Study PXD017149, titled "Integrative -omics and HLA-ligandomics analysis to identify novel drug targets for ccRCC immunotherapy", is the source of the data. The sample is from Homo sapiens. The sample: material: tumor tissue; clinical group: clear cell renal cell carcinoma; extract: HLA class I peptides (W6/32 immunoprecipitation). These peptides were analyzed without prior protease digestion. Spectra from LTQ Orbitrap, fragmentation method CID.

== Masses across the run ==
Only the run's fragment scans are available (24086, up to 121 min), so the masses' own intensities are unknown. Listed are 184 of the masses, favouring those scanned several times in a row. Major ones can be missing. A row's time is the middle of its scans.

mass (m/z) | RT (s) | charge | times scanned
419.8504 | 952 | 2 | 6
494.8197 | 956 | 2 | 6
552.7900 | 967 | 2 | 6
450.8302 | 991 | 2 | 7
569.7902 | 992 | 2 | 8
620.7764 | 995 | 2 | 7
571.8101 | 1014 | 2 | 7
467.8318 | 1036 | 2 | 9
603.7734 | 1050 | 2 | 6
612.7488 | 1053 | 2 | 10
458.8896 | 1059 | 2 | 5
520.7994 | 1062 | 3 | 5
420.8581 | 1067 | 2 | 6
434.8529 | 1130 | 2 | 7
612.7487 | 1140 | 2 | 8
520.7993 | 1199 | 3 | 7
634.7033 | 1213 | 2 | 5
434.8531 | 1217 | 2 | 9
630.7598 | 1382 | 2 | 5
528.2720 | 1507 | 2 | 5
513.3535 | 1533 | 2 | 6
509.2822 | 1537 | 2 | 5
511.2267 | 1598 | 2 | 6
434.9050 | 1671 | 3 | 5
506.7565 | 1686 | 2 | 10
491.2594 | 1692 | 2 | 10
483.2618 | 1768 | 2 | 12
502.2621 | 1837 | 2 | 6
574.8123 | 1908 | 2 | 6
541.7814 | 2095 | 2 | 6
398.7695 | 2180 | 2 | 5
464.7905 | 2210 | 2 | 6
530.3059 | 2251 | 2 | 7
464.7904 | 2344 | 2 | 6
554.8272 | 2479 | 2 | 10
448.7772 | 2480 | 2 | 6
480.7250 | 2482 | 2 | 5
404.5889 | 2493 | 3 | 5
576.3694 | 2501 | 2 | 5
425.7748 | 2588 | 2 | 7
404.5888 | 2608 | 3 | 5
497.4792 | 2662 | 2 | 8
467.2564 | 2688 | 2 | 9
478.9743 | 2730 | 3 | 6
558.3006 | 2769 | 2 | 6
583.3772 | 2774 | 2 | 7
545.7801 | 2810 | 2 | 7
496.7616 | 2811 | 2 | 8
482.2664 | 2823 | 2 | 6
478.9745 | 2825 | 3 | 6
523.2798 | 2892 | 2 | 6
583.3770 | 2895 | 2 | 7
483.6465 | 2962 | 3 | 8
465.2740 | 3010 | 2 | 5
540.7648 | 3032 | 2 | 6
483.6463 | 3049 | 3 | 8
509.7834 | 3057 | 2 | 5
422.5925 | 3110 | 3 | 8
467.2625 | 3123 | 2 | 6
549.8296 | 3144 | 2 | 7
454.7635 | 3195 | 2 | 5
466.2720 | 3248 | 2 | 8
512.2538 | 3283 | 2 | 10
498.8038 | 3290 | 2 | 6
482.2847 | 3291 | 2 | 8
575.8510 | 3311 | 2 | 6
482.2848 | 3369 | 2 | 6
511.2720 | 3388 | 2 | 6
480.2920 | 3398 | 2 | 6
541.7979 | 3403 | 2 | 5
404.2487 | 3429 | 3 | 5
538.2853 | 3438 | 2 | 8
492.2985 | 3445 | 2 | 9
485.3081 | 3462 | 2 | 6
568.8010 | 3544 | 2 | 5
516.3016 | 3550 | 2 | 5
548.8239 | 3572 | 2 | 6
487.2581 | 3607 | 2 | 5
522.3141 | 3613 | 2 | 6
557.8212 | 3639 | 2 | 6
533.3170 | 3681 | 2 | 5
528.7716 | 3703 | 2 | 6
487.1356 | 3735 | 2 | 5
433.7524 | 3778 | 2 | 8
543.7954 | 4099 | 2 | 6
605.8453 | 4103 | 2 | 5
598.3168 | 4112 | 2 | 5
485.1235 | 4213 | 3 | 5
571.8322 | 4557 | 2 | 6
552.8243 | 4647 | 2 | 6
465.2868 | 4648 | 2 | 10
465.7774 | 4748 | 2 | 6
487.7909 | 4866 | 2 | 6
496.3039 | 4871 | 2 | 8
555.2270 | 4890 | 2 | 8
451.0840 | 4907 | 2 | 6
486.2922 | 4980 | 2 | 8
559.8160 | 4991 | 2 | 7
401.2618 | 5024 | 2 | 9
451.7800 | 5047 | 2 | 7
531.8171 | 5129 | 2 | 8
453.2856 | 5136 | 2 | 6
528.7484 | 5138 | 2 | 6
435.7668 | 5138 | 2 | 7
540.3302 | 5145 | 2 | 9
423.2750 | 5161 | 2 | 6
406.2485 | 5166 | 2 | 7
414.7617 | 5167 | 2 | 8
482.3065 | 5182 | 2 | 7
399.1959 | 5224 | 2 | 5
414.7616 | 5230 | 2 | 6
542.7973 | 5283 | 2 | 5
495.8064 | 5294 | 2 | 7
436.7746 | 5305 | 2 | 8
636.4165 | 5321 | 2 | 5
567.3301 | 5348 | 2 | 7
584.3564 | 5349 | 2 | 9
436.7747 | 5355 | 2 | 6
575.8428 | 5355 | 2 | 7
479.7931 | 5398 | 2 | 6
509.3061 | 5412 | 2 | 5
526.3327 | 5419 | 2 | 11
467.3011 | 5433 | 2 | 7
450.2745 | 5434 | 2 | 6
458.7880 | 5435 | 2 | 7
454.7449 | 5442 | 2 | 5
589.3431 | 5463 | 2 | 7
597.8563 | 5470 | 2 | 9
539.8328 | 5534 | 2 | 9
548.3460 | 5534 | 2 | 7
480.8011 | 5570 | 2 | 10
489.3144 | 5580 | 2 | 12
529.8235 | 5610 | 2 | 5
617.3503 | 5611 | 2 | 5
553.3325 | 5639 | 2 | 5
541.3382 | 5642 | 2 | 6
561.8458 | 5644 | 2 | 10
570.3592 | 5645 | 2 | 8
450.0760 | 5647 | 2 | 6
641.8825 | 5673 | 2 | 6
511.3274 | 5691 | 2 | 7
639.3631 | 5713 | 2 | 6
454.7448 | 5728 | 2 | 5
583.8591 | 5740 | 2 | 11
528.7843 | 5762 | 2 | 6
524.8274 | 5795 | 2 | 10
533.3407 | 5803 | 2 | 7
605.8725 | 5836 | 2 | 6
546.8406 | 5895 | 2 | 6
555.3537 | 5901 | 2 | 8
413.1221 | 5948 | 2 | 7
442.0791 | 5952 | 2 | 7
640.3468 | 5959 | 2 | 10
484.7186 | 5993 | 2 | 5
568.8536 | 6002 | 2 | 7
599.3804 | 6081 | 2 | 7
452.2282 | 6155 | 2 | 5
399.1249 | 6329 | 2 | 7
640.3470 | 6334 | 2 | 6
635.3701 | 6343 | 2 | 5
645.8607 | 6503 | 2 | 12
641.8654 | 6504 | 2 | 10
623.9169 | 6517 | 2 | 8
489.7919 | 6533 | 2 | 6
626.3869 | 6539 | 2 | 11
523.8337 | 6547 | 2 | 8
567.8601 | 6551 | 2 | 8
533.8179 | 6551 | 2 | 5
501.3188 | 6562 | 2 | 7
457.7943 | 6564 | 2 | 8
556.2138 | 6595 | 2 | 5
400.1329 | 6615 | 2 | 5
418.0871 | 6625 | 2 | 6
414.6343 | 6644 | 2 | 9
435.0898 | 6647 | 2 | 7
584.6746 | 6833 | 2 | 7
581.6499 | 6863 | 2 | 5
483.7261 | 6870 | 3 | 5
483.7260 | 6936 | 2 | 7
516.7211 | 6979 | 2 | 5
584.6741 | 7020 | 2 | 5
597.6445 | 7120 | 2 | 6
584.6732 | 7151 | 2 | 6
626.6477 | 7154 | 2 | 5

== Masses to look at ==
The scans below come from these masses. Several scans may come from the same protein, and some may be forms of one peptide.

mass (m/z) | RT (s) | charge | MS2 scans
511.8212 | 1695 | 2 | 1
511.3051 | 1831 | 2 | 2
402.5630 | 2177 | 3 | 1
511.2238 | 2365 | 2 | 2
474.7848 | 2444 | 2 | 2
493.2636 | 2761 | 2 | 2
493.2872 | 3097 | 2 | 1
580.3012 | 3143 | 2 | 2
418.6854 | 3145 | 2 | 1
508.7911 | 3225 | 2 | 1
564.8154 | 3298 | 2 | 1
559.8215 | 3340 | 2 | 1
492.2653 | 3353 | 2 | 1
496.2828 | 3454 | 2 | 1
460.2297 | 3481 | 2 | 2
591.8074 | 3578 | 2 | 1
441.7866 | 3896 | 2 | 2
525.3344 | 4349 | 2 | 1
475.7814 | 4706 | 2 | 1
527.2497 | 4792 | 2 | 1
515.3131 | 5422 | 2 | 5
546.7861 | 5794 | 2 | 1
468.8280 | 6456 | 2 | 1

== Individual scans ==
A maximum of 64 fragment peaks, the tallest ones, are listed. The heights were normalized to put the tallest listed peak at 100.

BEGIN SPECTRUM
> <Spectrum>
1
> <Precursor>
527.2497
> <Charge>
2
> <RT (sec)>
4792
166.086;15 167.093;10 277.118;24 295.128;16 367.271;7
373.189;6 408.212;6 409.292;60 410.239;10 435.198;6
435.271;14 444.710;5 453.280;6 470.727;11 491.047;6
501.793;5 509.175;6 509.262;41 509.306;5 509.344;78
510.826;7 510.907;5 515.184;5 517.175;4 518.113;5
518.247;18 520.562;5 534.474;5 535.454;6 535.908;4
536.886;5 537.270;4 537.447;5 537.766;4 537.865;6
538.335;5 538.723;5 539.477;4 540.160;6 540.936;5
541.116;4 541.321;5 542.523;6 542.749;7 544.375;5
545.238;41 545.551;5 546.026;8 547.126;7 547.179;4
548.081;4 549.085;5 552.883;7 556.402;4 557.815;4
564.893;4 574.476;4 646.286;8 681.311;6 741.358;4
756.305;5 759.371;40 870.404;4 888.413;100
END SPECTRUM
Peptide call: MQIGDTIEF
Reliability: 99%
Annotation:
166.09: y1
277.12: y2-H2O
295.13: y2
373.19: b3
408.21: y3
509.26: y4
518.25: p-H2O^2
545.24: b5
646.29: b6
681.31: y6
741.36: b7-H2O
759.37: b7
870.40: b8-H2O
888.41: b8

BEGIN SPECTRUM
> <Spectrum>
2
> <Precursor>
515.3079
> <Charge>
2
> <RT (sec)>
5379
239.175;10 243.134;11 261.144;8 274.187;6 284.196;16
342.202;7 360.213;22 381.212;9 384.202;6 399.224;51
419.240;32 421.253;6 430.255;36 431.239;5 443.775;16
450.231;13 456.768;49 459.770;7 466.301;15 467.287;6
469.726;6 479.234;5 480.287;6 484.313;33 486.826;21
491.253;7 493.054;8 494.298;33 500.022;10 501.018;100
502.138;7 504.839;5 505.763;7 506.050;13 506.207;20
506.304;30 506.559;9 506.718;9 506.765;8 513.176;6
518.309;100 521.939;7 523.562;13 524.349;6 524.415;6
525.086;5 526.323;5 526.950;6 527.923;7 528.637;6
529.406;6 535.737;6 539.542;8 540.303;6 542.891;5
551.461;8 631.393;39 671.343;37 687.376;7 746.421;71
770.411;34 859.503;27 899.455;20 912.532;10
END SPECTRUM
Peptide call: GLLDLPFRV
Reliability: 99%
Annotation:
274.19: y2
284.20: b3
342.20: internal-LLD
381.21: b4-H2O
399.22: b4
421.25: y3
430.26: y7^2
456.77: b8^2
494.30: b5-H2O
506.30: p-H2O^2
518.31: y4
631.39: y5
746.42: y6
859.50: y7
912.53: b8

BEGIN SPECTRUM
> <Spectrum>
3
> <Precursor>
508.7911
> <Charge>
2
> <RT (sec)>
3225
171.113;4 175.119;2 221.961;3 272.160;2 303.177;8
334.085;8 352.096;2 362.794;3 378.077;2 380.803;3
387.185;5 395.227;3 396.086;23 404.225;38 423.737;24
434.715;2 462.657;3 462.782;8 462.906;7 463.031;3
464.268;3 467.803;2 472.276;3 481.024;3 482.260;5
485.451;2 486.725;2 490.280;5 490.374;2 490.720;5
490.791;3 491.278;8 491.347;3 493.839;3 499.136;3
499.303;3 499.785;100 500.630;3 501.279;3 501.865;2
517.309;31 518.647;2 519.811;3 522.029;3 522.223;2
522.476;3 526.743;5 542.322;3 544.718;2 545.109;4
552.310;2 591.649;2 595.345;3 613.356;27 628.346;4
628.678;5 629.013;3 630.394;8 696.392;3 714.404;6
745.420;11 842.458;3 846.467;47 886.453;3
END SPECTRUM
Peptide call: AVTDILTQR
Reliability: 99%
Annotation:
171.11: b2
175.12: y1
272.16: b3
303.18: y2
387.19: b4
404.23: y3
423.74: y7^2
464.27: y8-H2O^2
482.26: b5-H2O
499.30: y4-H2O
499.79: p-H2O^2
517.31: y4
595.35: b6-H2O
613.36: b6
630.39: y5
696.39: b7-H2O
714.40: b7
745.42: y6
842.46: b8
846.47: y7

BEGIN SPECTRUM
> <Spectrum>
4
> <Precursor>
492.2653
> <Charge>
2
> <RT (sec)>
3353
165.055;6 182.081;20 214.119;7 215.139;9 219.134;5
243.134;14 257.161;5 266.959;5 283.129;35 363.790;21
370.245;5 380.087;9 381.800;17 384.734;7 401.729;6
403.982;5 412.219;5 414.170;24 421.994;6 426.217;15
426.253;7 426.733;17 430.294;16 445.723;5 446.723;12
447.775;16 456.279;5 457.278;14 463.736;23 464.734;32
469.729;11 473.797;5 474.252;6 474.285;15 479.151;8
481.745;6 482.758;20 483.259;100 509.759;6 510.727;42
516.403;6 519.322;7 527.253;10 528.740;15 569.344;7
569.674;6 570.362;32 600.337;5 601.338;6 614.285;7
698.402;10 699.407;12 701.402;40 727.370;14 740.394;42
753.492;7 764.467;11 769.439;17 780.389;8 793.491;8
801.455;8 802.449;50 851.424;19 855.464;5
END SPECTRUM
Peptide call: GAKISIMTY
Reliability: 99%
Annotation:
182.08: y1
257.16: b3
283.13: y2
370.25: b4
401.73: b8^2
414.17: y3
457.28: b5
483.26: p-H2O^2
527.25: y4
570.36: b6
614.29: y5
701.40: b7
727.37: y6
802.45: b8
855.46: y7

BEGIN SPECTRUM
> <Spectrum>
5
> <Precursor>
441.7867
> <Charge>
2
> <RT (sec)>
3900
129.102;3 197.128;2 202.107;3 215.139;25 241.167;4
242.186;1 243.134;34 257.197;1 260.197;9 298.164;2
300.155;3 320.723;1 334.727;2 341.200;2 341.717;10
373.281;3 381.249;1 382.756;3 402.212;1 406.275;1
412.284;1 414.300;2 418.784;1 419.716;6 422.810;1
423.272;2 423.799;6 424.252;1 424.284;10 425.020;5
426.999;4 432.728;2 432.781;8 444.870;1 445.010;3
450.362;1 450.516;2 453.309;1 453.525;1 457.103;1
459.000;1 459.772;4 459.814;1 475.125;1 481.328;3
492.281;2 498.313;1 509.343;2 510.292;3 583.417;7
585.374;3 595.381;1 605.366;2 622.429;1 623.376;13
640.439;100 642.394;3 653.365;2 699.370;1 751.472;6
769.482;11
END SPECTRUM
Peptide call: IEGPIIKL
Reliability: 85%
Could also be: IEPGLLLK [5%]
More than one sequence is compatible with the scan.
Annotation, taking the likeliest candidate:
215.14: a2
242.19: y2-H2O
243.13: b2
260.20: y2
300.16: b3
320.72: y6^2
373.28: y3
381.25: internal-GPII
432.78: p-H2O^2
492.28: b5-H2O
510.29: b5
583.42: y5
595.38: a6
605.37: b6-H2O
623.38: b6
640.44: y6
751.47: b7
769.48: y7

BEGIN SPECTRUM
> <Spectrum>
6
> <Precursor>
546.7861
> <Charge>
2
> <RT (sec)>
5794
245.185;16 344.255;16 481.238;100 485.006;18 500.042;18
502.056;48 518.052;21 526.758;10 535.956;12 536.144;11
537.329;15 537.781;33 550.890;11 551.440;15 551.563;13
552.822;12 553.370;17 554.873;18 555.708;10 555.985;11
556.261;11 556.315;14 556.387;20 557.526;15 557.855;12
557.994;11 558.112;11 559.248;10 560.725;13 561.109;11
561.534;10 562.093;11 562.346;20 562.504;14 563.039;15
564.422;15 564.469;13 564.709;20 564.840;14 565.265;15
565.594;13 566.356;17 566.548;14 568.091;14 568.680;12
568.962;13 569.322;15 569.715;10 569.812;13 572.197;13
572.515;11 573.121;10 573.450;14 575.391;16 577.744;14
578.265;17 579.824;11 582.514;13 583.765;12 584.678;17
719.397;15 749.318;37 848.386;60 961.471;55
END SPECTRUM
Peptide call: MELPDYVLL
Reliability: 95%
Annotation:
245.19: y2
344.26: y3
537.78: p-H2O^2
719.40: y6
749.32: b6
848.39: b7
961.47: b8

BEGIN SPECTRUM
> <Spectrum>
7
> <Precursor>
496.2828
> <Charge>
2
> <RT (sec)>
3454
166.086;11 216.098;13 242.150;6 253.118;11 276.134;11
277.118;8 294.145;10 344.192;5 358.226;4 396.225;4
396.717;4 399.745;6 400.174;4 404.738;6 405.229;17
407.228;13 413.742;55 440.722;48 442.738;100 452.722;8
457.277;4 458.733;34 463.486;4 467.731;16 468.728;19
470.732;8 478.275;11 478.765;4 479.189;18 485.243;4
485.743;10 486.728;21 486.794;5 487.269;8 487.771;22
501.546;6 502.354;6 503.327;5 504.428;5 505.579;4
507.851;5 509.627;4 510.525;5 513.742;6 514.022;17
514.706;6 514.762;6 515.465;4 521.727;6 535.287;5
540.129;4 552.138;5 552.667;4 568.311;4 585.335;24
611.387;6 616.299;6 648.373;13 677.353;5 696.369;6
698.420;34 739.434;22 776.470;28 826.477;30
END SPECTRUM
Peptide call: SQKLQIQF
Reliability: 99%
Annotation:
166.09: y1
216.10: b2
276.13: y2-H2O
277.12: y2-NH3
294.15: y2
344.19: b3
404.74: b7-H2O^2
405.23: b7-NH3^2
407.23: y3
413.74: b7^2
457.28: b4
487.77: p-NH3^2
535.29: y4
568.31: b5-NH3
585.34: b5
648.37: y5
698.42: b6
776.47: y6
826.48: b7

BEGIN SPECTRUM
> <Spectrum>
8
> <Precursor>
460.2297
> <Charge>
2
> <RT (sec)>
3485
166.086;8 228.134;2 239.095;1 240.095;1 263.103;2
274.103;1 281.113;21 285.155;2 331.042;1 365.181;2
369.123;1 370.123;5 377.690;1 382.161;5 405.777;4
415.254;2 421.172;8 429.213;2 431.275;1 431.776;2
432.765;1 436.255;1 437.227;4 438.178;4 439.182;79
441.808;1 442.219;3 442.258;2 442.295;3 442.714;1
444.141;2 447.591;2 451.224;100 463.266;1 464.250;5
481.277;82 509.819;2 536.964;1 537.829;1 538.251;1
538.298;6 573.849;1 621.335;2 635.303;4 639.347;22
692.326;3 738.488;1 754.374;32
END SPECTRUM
Peptide call: VQGPVGTDF
Reliability: 98%
Annotation:
166.09: y1
228.13: b2
263.10: y2-H2O
274.10: internal-GTD
281.11: y2
285.16: b3
365.18: b4-NH3
382.16: y3
421.17: y4-H2O
439.18: y4
451.22: p-H2O^2
463.27: b5-H2O
464.25: b5-NH3
481.28: b5
538.25: y5
538.30: b6
621.34: b7-H2O
635.30: y6
639.35: b7
692.33: y7
754.37: b8

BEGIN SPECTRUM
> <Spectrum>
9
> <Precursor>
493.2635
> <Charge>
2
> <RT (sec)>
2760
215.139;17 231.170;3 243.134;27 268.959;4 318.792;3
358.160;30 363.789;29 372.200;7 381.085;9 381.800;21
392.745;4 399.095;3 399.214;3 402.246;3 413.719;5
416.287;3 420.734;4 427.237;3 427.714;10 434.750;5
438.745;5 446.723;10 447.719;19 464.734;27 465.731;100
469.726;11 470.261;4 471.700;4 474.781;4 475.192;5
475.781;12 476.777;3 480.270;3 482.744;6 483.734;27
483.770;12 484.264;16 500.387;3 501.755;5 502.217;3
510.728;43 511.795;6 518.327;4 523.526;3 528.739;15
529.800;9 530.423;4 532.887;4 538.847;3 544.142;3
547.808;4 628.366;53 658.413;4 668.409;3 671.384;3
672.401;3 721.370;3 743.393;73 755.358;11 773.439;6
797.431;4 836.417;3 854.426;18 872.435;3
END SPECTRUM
Peptide call: LEDPDGKVL
Reliability: 99%
Annotation:
215.14: a2
231.17: y2
243.13: b2
358.16: b3
372.20: y7^2
416.29: y4
427.71: b8^2
628.37: y6
743.39: y7
755.36: b7
836.42: b8-H2O
854.43: b8
872.44: y8

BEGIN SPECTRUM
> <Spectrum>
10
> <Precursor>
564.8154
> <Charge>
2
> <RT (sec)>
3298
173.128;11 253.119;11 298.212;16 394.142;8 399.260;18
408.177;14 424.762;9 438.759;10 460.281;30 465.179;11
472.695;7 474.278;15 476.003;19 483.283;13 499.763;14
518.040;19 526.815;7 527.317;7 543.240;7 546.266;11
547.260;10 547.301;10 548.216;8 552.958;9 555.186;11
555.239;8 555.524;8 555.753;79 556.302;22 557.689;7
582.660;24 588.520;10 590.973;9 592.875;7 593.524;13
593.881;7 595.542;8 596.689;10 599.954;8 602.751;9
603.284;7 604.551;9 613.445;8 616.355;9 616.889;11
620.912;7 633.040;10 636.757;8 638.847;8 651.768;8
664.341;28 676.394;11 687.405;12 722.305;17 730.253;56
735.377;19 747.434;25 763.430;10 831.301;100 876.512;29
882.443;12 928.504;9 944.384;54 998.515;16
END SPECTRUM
Peptide call: SLMRKFIAY
Reliability: 90%
Annotation:
173.13: a2
253.12: y2
438.76: b7^2
474.28: b8^2
556.30: p-NH3^2
616.36: b5
763.43: b6
876.51: b7
928.50: y7

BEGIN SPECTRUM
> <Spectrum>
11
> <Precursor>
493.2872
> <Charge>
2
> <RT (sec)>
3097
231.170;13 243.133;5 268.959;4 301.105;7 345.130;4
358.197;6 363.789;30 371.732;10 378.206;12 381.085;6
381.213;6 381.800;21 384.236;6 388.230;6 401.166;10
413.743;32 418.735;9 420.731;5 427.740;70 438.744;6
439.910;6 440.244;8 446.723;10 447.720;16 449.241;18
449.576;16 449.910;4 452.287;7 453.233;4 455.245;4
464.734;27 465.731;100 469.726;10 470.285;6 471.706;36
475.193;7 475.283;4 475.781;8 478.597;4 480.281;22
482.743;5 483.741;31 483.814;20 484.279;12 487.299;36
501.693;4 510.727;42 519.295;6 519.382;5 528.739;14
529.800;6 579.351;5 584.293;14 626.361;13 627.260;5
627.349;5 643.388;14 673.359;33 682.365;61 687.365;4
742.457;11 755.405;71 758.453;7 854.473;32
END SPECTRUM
Peptide call: VQRELEVL
Reliability: 95%
Annotation:
231.17: y2
378.21: b6^2
384.24: b3
418.74: b7-H2O^2
427.74: b7^2
484.28: p-H2O^2
626.36: b5
755.41: b6
854.47: b7

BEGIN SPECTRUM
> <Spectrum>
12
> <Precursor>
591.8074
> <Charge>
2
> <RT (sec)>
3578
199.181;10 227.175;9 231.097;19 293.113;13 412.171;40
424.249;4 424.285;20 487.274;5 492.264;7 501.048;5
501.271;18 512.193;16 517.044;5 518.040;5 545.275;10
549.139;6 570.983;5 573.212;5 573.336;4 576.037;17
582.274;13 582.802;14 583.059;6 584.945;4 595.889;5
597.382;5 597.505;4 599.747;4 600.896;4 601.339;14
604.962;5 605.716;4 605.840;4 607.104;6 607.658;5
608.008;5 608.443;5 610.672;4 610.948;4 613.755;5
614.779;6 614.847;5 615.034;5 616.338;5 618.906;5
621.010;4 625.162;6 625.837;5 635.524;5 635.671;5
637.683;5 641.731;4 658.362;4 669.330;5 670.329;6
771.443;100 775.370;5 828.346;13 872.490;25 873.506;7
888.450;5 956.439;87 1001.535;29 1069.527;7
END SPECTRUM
Peptide call: ILKDMGITEY
Reliability: 99%
Annotation:
199.18: a2
227.18: b2
231.10: internal-TE
293.11: y2-H2O
412.17: y3
492.26: b9-H2O^2
501.27: b9^2
582.27: y5
582.80: p-H2O^2
601.34: b5
658.36: b6
771.44: b7
828.35: y7
872.49: b8
956.44: y8
1001.54: b9
1069.53: y9

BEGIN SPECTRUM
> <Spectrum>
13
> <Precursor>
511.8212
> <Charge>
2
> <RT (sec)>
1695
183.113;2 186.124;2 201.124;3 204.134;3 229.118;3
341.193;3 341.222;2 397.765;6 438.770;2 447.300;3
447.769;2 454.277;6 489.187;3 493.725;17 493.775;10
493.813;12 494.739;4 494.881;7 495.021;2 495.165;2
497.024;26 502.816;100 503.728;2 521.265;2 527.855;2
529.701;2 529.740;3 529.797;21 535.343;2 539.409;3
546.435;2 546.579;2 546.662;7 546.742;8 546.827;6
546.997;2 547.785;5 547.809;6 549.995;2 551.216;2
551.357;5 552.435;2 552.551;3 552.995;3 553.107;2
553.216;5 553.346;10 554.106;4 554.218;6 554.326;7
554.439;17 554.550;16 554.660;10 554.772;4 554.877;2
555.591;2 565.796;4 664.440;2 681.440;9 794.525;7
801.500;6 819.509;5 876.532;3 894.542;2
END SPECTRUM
Peptide call: EVIKVIHGK
Reliability: 99%
Annotation:
186.12: y2-H2O
201.12: a2
204.13: y2
229.12: b2
341.19: y3
341.22: y6^2
397.77: y7^2
438.77: b8^2
447.30: y8^2
454.28: y4
502.82: p-H2O^2
551.36: b5-H2O
553.35: y5
664.44: b6-H2O
681.44: y6
794.53: y7
801.50: b7-H2O
819.51: b7
876.53: b8

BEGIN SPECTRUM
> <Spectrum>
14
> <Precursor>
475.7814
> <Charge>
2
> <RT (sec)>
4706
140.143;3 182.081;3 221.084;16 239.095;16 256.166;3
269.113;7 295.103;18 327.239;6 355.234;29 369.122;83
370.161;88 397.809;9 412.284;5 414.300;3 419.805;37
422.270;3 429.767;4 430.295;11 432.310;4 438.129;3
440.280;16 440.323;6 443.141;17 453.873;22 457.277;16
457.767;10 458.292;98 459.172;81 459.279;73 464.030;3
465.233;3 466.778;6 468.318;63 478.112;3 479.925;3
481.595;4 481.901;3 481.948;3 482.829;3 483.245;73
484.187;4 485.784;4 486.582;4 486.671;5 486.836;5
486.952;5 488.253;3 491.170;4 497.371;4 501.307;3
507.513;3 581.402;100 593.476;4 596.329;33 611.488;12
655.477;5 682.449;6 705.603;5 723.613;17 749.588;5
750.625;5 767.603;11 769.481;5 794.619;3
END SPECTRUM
Peptide call: ALAVIITSY
Reliability: 99%
Annotation:
182.08: y1
256.17: b3
269.11: y2
327.24: a4
355.23: b4
370.16: y3
440.32: a5
465.23: y4-H2O
466.78: p-H2O^2
468.32: b5
483.25: y4
581.40: b6
596.33: y5
682.45: b7
769.48: b8

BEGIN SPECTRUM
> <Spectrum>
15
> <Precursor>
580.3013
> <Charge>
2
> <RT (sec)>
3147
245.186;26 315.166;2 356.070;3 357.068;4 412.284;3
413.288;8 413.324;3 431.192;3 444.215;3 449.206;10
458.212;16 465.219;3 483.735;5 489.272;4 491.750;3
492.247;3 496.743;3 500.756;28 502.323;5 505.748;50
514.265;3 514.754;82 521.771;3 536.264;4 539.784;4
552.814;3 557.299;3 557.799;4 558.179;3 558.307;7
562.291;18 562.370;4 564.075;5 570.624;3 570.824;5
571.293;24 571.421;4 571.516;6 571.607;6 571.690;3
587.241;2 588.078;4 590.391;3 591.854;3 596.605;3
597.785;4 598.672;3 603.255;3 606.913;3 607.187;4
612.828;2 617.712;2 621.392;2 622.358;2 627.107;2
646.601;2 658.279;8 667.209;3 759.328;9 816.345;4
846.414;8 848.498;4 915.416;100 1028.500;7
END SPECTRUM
Peptide call: GEDREATGVLL
Reliability: 99%
Annotation:
245.19: y2
449.21: b9-H2O^2
458.21: b9^2
502.32: y5
505.75: b10-H2O^2
514.75: b10^2
571.29: p-H2O^2
587.24: b5
658.28: b6
759.33: b7
816.35: b8
915.42: b9
1028.50: b10

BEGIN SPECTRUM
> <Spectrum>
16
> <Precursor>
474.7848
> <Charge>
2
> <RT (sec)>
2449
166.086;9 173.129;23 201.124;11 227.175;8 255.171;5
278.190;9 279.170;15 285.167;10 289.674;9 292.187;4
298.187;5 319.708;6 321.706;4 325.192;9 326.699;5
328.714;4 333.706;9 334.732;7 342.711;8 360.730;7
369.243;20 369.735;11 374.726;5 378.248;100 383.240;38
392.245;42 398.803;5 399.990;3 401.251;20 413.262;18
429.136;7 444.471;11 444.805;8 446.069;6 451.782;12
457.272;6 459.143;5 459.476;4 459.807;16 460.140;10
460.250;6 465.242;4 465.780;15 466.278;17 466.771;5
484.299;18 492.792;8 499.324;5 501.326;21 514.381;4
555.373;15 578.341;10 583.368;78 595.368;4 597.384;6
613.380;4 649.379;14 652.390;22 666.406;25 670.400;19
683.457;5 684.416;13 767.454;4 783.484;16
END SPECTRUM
Peptide call: RQKAVSLF
Reliability: 99%
Annotation:
166.09: y1
279.17: y2
285.17: b2
292.19: b5^2
326.70: b6-H2O^2
383.24: b7-H2O^2
392.25: b7^2
413.26: b3
465.78: p-H2O^2
466.28: p-H2O^2 M+1
484.30: b4
555.37: a5
583.37: b5
652.39: b6-H2O
670.40: b6
783.48: b7

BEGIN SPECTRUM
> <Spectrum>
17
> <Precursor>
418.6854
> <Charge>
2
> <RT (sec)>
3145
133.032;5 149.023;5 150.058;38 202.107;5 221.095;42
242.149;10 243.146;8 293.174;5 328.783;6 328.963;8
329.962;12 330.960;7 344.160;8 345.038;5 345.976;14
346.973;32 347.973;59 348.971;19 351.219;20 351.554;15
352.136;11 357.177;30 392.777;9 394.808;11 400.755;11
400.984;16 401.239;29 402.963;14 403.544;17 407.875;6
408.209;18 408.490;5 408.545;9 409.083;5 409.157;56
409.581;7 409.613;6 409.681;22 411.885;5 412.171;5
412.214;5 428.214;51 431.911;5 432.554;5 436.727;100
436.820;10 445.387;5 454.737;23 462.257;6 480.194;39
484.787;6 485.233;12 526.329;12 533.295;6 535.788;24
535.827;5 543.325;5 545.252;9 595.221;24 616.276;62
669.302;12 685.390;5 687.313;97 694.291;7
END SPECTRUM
Peptide call: AAVDAGMAM
Reliability: 99%
Annotation:
150.06: y1
221.10: y2
242.15: b3
352.14: y3
357.18: b4
409.16: y4
409.68: p-H2O^2
428.21: b5
480.19: y5
485.23: b6
595.22: y6
616.28: b7
669.30: b8-H2O
687.31: b8
694.29: y7

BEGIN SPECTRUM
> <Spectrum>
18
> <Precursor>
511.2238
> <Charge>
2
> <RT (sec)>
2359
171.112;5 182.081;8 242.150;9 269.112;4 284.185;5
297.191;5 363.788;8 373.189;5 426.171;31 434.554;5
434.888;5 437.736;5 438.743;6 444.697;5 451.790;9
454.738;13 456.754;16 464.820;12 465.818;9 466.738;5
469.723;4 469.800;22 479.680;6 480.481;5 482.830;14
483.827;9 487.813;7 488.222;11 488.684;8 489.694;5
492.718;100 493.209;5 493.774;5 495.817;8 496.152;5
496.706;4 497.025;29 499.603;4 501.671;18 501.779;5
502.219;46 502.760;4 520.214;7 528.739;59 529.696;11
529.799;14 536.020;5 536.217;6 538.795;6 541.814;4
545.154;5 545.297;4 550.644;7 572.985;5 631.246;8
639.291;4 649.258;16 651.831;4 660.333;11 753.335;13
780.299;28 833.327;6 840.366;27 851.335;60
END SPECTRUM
Peptide call: GLAMEHGGSY
Reliability: 99%
Annotation:
171.11: b2
182.08: y1
242.15: b3
269.11: y2
373.19: b4
426.17: y8^2
502.22: p-H2O^2
520.21: y5
631.25: y6-H2O
639.29: b6
649.26: y6
753.34: b8
780.30: y7
833.33: y8-H2O
840.37: b9
851.34: y8

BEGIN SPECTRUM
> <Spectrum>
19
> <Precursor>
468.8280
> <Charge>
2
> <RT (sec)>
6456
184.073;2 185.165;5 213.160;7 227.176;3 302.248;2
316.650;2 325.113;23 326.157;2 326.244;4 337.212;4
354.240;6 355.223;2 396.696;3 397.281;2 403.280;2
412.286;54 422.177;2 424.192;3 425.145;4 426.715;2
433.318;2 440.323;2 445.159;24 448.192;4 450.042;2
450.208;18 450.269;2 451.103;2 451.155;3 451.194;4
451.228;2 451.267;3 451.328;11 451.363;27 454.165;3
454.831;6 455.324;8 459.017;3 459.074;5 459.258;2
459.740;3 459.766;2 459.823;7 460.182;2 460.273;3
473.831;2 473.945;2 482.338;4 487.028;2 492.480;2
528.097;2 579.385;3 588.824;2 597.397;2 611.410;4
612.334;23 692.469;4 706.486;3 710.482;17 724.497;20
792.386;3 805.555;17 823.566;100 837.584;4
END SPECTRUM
Peptide call: VILGVPLII
Reliability: 99%
Annotation:
185.17: a2
213.16: b2
227.18: y2-H2O
326.24: b3
455.32: y4
459.82: p-H2O^2
482.34: b5
579.39: b6
611.41: y6
692.47: b7
724.50: y7
805.56: b8
837.58: y8

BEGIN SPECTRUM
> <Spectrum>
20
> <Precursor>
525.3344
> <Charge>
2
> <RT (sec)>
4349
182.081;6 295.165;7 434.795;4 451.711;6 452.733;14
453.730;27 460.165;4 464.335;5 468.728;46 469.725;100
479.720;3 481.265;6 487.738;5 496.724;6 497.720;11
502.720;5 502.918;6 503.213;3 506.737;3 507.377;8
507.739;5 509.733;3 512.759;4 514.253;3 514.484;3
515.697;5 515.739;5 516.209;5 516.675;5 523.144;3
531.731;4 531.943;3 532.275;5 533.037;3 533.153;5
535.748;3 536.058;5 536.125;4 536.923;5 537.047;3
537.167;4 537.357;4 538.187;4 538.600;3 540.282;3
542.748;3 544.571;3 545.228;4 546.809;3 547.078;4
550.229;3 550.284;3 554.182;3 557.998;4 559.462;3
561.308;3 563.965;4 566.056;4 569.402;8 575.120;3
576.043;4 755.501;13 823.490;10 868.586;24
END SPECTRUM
Peptide call: LLKITSVLY
Reliability: 95%
Annotation:
182.08: y1
295.17: y2
434.80: b8^2
481.27: y4
569.40: b5
755.50: b7
823.49: y7
868.59: b8

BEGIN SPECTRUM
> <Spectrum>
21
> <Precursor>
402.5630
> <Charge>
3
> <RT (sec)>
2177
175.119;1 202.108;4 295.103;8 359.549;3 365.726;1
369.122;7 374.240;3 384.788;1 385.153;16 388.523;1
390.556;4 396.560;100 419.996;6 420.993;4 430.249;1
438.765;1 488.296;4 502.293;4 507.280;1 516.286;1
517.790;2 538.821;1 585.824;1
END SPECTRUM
Peptide call: ETVERIFRR
Reliability: 99%
Annotation:
175.12: y1
359.55: y8^3
365.73: y5-NH3^2
374.24: y5^2
396.56: p-H2O^3
430.25: y6-NH3^2
438.77: y6^2
488.30: y7^2
507.28: b8-H2O^2
516.29: b8^2
538.82: y8^2

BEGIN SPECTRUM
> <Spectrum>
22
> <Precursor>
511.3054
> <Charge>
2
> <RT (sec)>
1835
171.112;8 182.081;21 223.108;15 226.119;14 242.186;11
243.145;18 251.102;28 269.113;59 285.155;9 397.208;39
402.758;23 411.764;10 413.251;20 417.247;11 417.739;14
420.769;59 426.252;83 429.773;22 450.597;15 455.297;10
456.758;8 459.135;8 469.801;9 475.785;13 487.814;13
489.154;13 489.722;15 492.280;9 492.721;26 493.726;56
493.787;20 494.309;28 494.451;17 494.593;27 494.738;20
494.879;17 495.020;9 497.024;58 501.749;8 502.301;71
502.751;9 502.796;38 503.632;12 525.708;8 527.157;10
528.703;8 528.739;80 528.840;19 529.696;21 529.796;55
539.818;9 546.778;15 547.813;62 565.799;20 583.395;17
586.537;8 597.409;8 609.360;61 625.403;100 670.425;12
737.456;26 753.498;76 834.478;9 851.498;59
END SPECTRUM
Peptide call: AVNKVIKSY
Reliability: 99%
Annotation:
171.11: b2
182.08: y1
242.19: internal-IK
243.15: internal-NK
251.10: y2-H2O
269.11: y2
285.16: b3
397.21: y3
411.76: b8-H2O^2
413.25: b4
417.25: y7-H2O^2
417.74: y7-NH3^2
420.77: b8^2
426.25: y7^2
455.30: internal-NKVI
475.79: y8^2
492.28: y4-H2O
494.31: b5-H2O
502.30: p-H2O^2
502.80: p-NH3^2
597.41: a6
609.36: y5
625.40: b6
737.46: y6
753.50: b7
834.48: y7-NH3
851.50: y7

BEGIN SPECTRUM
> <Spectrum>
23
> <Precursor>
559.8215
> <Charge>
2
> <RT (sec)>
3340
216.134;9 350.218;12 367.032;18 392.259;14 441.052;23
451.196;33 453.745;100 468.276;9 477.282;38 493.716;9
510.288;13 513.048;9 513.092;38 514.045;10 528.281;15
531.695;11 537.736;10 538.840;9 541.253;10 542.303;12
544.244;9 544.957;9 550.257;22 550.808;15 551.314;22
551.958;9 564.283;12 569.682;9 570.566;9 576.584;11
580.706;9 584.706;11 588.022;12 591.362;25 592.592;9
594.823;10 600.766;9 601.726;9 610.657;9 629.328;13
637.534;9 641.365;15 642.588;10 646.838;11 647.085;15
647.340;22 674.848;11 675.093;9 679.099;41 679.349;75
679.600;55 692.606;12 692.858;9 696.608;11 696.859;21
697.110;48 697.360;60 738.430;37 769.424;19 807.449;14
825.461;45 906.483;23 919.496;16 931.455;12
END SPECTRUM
Peptide call: VLHQIFSKF
Reliability: 99%
Annotation:
350.22: b3
453.75: y7^2
468.28: b8-H2O^2
477.28: b8^2
510.29: y8^2
528.28: y4
591.36: b5
641.37: y5
738.43: b6
769.42: y6
807.45: b7-H2O
825.46: b7
906.48: y7

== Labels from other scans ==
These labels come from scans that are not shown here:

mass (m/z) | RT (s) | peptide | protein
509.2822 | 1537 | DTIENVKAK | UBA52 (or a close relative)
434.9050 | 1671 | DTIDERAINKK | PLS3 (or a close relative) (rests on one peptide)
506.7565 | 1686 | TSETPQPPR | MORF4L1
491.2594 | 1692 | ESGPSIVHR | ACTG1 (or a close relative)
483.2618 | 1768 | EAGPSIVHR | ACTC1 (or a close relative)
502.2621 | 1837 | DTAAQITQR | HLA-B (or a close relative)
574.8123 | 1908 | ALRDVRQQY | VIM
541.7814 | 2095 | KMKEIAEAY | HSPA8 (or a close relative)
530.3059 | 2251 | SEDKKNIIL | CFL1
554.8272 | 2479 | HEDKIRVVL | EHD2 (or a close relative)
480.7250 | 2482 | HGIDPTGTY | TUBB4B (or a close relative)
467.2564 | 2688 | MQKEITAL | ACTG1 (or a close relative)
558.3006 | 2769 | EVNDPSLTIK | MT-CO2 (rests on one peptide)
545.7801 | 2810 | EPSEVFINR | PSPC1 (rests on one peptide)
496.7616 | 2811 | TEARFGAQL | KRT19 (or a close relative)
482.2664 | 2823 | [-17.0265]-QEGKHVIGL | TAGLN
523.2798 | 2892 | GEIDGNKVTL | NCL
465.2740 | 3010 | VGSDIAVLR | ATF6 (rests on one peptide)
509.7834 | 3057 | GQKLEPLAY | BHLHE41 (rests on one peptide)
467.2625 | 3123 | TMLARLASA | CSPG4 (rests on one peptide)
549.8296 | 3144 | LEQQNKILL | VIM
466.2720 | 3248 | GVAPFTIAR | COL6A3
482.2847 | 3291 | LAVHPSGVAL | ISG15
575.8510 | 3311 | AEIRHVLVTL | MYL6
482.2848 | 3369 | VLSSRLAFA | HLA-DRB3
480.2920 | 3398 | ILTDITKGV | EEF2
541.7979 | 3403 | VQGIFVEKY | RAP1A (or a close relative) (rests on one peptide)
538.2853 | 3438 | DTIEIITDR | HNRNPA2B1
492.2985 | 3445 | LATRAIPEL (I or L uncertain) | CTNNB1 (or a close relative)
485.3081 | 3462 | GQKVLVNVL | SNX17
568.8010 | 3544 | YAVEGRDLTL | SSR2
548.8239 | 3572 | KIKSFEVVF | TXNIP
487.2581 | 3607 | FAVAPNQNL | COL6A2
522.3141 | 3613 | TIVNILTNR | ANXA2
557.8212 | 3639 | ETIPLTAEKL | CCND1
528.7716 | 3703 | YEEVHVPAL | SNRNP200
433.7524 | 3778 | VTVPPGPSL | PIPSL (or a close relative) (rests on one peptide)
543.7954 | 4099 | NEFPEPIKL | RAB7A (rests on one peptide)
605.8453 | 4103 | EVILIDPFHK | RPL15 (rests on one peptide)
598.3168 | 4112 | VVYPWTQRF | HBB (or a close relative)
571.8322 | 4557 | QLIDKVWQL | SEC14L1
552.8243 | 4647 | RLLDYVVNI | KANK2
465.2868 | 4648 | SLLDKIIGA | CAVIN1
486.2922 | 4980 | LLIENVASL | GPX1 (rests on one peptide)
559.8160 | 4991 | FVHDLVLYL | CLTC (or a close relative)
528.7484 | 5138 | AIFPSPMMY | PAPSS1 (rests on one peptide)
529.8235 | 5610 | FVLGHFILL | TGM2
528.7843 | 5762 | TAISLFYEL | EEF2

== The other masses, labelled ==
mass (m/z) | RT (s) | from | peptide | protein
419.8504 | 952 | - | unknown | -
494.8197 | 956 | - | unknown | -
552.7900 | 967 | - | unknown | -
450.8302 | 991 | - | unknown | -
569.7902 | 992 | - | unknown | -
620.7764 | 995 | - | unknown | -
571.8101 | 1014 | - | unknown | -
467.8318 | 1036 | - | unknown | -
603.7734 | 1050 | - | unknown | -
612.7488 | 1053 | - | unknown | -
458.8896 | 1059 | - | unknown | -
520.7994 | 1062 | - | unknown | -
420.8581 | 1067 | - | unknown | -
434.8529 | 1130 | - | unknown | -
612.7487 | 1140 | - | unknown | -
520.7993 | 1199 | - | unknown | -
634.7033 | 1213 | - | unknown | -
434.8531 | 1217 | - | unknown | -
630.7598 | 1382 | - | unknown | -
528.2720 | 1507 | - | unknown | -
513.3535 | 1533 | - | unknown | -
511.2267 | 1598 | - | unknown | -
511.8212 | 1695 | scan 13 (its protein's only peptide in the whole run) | EVIKVIHGK | RHEB (rests on one peptide)
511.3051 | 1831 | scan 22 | AVNKVIKSY | PSMC2
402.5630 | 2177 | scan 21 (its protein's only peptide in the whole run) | ETVERIFRR | CCDC82 (rests on one peptide)
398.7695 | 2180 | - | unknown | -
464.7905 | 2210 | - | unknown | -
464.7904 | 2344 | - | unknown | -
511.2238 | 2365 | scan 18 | GLAMEHGGSY | PLVAP
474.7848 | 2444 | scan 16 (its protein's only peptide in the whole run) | RQKAVSLF | IFI6 (rests on one peptide)
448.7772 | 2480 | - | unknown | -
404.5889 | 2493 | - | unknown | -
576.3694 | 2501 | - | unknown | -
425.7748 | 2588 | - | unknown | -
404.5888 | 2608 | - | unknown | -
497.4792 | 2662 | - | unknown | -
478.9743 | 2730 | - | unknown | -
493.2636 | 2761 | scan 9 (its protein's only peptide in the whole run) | LEDPDGKVL | TMED7 (rests on one peptide)
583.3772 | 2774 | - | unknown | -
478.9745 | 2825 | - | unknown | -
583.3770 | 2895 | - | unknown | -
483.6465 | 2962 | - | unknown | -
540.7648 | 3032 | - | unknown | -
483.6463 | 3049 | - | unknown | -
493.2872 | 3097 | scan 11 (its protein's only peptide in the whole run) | VQRELEVL | MPRIP (rests on one peptide)
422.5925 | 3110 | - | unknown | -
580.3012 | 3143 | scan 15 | GEDREATGVLL | SUPT5H
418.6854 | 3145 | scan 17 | AAVDAGMAM | PTBP1
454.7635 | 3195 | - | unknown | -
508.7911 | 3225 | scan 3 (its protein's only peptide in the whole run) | AVTDILTQR | RTKN (rests on one peptide)
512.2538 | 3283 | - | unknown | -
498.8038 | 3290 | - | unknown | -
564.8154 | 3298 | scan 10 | SLMRKFIAY | SUPT5H
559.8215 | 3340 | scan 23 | VLHQIFSKF | PTBP1 (or a close relative)
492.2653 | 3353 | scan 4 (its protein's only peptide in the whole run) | GAKISIMTY | APOBEC3G (rests on one peptide)
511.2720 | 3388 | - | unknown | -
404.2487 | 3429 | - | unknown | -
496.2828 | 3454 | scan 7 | SQKLQIQF | AKAP9
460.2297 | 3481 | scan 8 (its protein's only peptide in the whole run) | VQGPVGTDF | ZNF207 (rests on one peptide)
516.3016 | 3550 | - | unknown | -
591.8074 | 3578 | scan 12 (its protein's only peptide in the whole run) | ILKDMGITEY | TAF9B (or a close relative) (rests on one peptide)
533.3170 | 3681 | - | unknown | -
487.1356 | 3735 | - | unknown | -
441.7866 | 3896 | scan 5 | IEGPIIKL | SMCHD1
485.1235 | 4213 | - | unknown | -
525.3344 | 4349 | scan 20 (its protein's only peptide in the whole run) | LLKITSVLY | CLUAP1 (rests on one peptide)
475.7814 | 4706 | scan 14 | ALAVIITSY | ATP6AP2
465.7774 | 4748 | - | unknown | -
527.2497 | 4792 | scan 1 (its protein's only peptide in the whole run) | MQIGDTIEF | CYB5R3 (rests on one peptide)
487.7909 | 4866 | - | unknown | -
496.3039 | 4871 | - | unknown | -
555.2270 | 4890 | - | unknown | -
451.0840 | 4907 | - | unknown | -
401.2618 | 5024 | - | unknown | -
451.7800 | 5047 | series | likely a PEG-type polymer or detergent, one of a series 44.026 Da apart in neutral mass | -
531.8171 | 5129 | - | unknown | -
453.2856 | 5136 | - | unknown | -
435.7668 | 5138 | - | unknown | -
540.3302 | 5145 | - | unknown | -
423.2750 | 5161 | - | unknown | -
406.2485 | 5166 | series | likely a PEG-type polymer or detergent, one of a series 44.026 Da apart in neutral mass | -
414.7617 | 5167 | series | likely a PEG-type polymer or detergent, one of a series 44.026 Da apart in neutral mass | -
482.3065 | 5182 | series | likely a PEG-type polymer or detergent, one of a series 44.026 Da apart in neutral mass | -
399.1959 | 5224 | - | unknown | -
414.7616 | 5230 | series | likely a PEG-type polymer or detergent, one of a series 44.026 Da apart in neutral mass | -
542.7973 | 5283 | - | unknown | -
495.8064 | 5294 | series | likely a PEG-type polymer or detergent, one of a series 44.026 Da apart in neutral mass | -
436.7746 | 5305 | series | likely a PEG-type polymer or detergent, one of a series 44.026 Da apart in neutral mass | -
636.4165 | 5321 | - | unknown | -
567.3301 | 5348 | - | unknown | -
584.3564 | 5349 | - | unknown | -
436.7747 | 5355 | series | likely a PEG-type polymer or detergent, one of a series 44.026 Da apart in neutral mass | -
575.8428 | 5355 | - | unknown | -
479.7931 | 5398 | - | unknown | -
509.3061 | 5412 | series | likely a PEG-type polymer or detergent, one of a series 44.026 Da apart in neutral mass | -
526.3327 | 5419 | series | likely a PEG-type polymer or detergent, one of a series 44.026 Da apart in neutral mass | -
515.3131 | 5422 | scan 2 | GLLDLPFRV | SMCHD1
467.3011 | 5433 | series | likely a PEG-type polymer or detergent, one of a series 44.026 Da apart in neutral mass | -
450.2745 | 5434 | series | likely a PEG-type polymer or detergent, one of a series 44.026 Da apart in neutral mass | -
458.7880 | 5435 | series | likely a PEG-type polymer or detergent, one of a series 44.026 Da apart in neutral mass | -
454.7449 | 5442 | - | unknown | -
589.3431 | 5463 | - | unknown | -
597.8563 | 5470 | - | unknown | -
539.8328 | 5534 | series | likely a PEG-type polymer or detergent, one of a series 44.026 Da apart in neutral mass | -
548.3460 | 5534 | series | likely a PEG-type polymer or detergent, one of a series 44.026 Da apart in neutral mass | -
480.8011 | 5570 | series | likely a PEG-type polymer or detergent, one of a series 44.026 Da apart in neutral mass | -
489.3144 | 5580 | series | likely a PEG-type polymer or detergent, one of a series 44.026 Da apart in neutral mass | -
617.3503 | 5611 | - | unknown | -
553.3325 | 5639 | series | likely a PEG-type polymer or detergent, one of a series 44.026 Da apart in neutral mass | -
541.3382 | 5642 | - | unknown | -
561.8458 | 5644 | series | likely a PEG-type polymer or detergent, one of a series 44.026 Da apart in neutral mass | -
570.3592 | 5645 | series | likely a PEG-type polymer or detergent, one of a series 44.026 Da apart in neutral mass | -
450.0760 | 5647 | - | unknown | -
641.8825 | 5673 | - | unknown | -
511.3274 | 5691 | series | likely a PEG-type polymer or detergent, one of a series 44.026 Da apart in neutral mass | -
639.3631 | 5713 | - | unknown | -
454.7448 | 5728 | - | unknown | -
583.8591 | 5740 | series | likely a PEG-type polymer or detergent, one of a series 44.026 Da apart in neutral mass | -
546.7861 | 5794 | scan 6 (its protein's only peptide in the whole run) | MELPDYVLL | PPFIBP1 (rests on one peptide)
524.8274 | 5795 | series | likely a PEG-type polymer or detergent, one of a series 44.026 Da apart in neutral mass | -
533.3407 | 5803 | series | likely a PEG-type polymer or detergent, one of a series 44.026 Da apart in neutral mass | -
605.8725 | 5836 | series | likely a PEG-type polymer or detergent, one of a series 44.026 Da apart in neutral mass | -
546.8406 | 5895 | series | likely a PEG-type polymer or detergent, one of a series 44.026 Da apart in neutral mass | -
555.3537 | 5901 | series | likely a PEG-type polymer or detergent, one of a series 44.026 Da apart in neutral mass | -
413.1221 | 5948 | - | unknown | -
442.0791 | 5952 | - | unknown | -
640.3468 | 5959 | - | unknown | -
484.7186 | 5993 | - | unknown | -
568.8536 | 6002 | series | likely a PEG-type polymer or detergent, one of a series 44.026 Da apart in neutral mass | -
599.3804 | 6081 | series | likely a PEG-type polymer or detergent, one of a series 44.026 Da apart in neutral mass | -
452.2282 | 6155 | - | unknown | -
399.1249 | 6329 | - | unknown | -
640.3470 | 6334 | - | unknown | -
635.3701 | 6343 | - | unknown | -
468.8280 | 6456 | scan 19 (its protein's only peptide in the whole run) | VILGVPLII | BST2 (rests on one peptide)
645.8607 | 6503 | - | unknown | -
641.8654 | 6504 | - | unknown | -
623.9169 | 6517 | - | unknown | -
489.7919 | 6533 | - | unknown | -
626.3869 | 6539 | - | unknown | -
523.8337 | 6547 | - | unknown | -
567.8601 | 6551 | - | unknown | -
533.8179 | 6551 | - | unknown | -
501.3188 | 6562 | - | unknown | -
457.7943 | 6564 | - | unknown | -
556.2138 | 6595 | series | likely a PEG-type polymer or detergent, one of a series 44.026 Da apart in neutral mass | -
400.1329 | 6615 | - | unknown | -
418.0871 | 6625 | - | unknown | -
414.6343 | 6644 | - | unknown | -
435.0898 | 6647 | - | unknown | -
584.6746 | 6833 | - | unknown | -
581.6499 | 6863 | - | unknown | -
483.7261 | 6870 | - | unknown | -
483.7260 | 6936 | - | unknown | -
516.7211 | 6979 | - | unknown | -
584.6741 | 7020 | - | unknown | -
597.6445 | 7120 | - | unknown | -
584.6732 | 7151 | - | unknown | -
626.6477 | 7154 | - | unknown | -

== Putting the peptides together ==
- Scans 2 and 5: 2 peptides of Structural maintenance of chromosomes flexible hinge domain-containing protein 1 (SMCHD1, A6NHR9). These scans cover residues 829-837 and 1352-1359 of its 2005 residues.
- Scans 10 and 15: 2 peptides of Transcription elongation factor SPT5 (SUPT5H, O00267). These scans cover residues 195-203 and 1046-1056 of its 1087 residues.
- Scans 17 and 23: 2 peptides of Polypyrimidine tract-binding protein 1 (PTBP1, P26599). These scans cover residues 169-177 and 199-207 of its 557 residues. 1 of the peptides could also come from a close relative.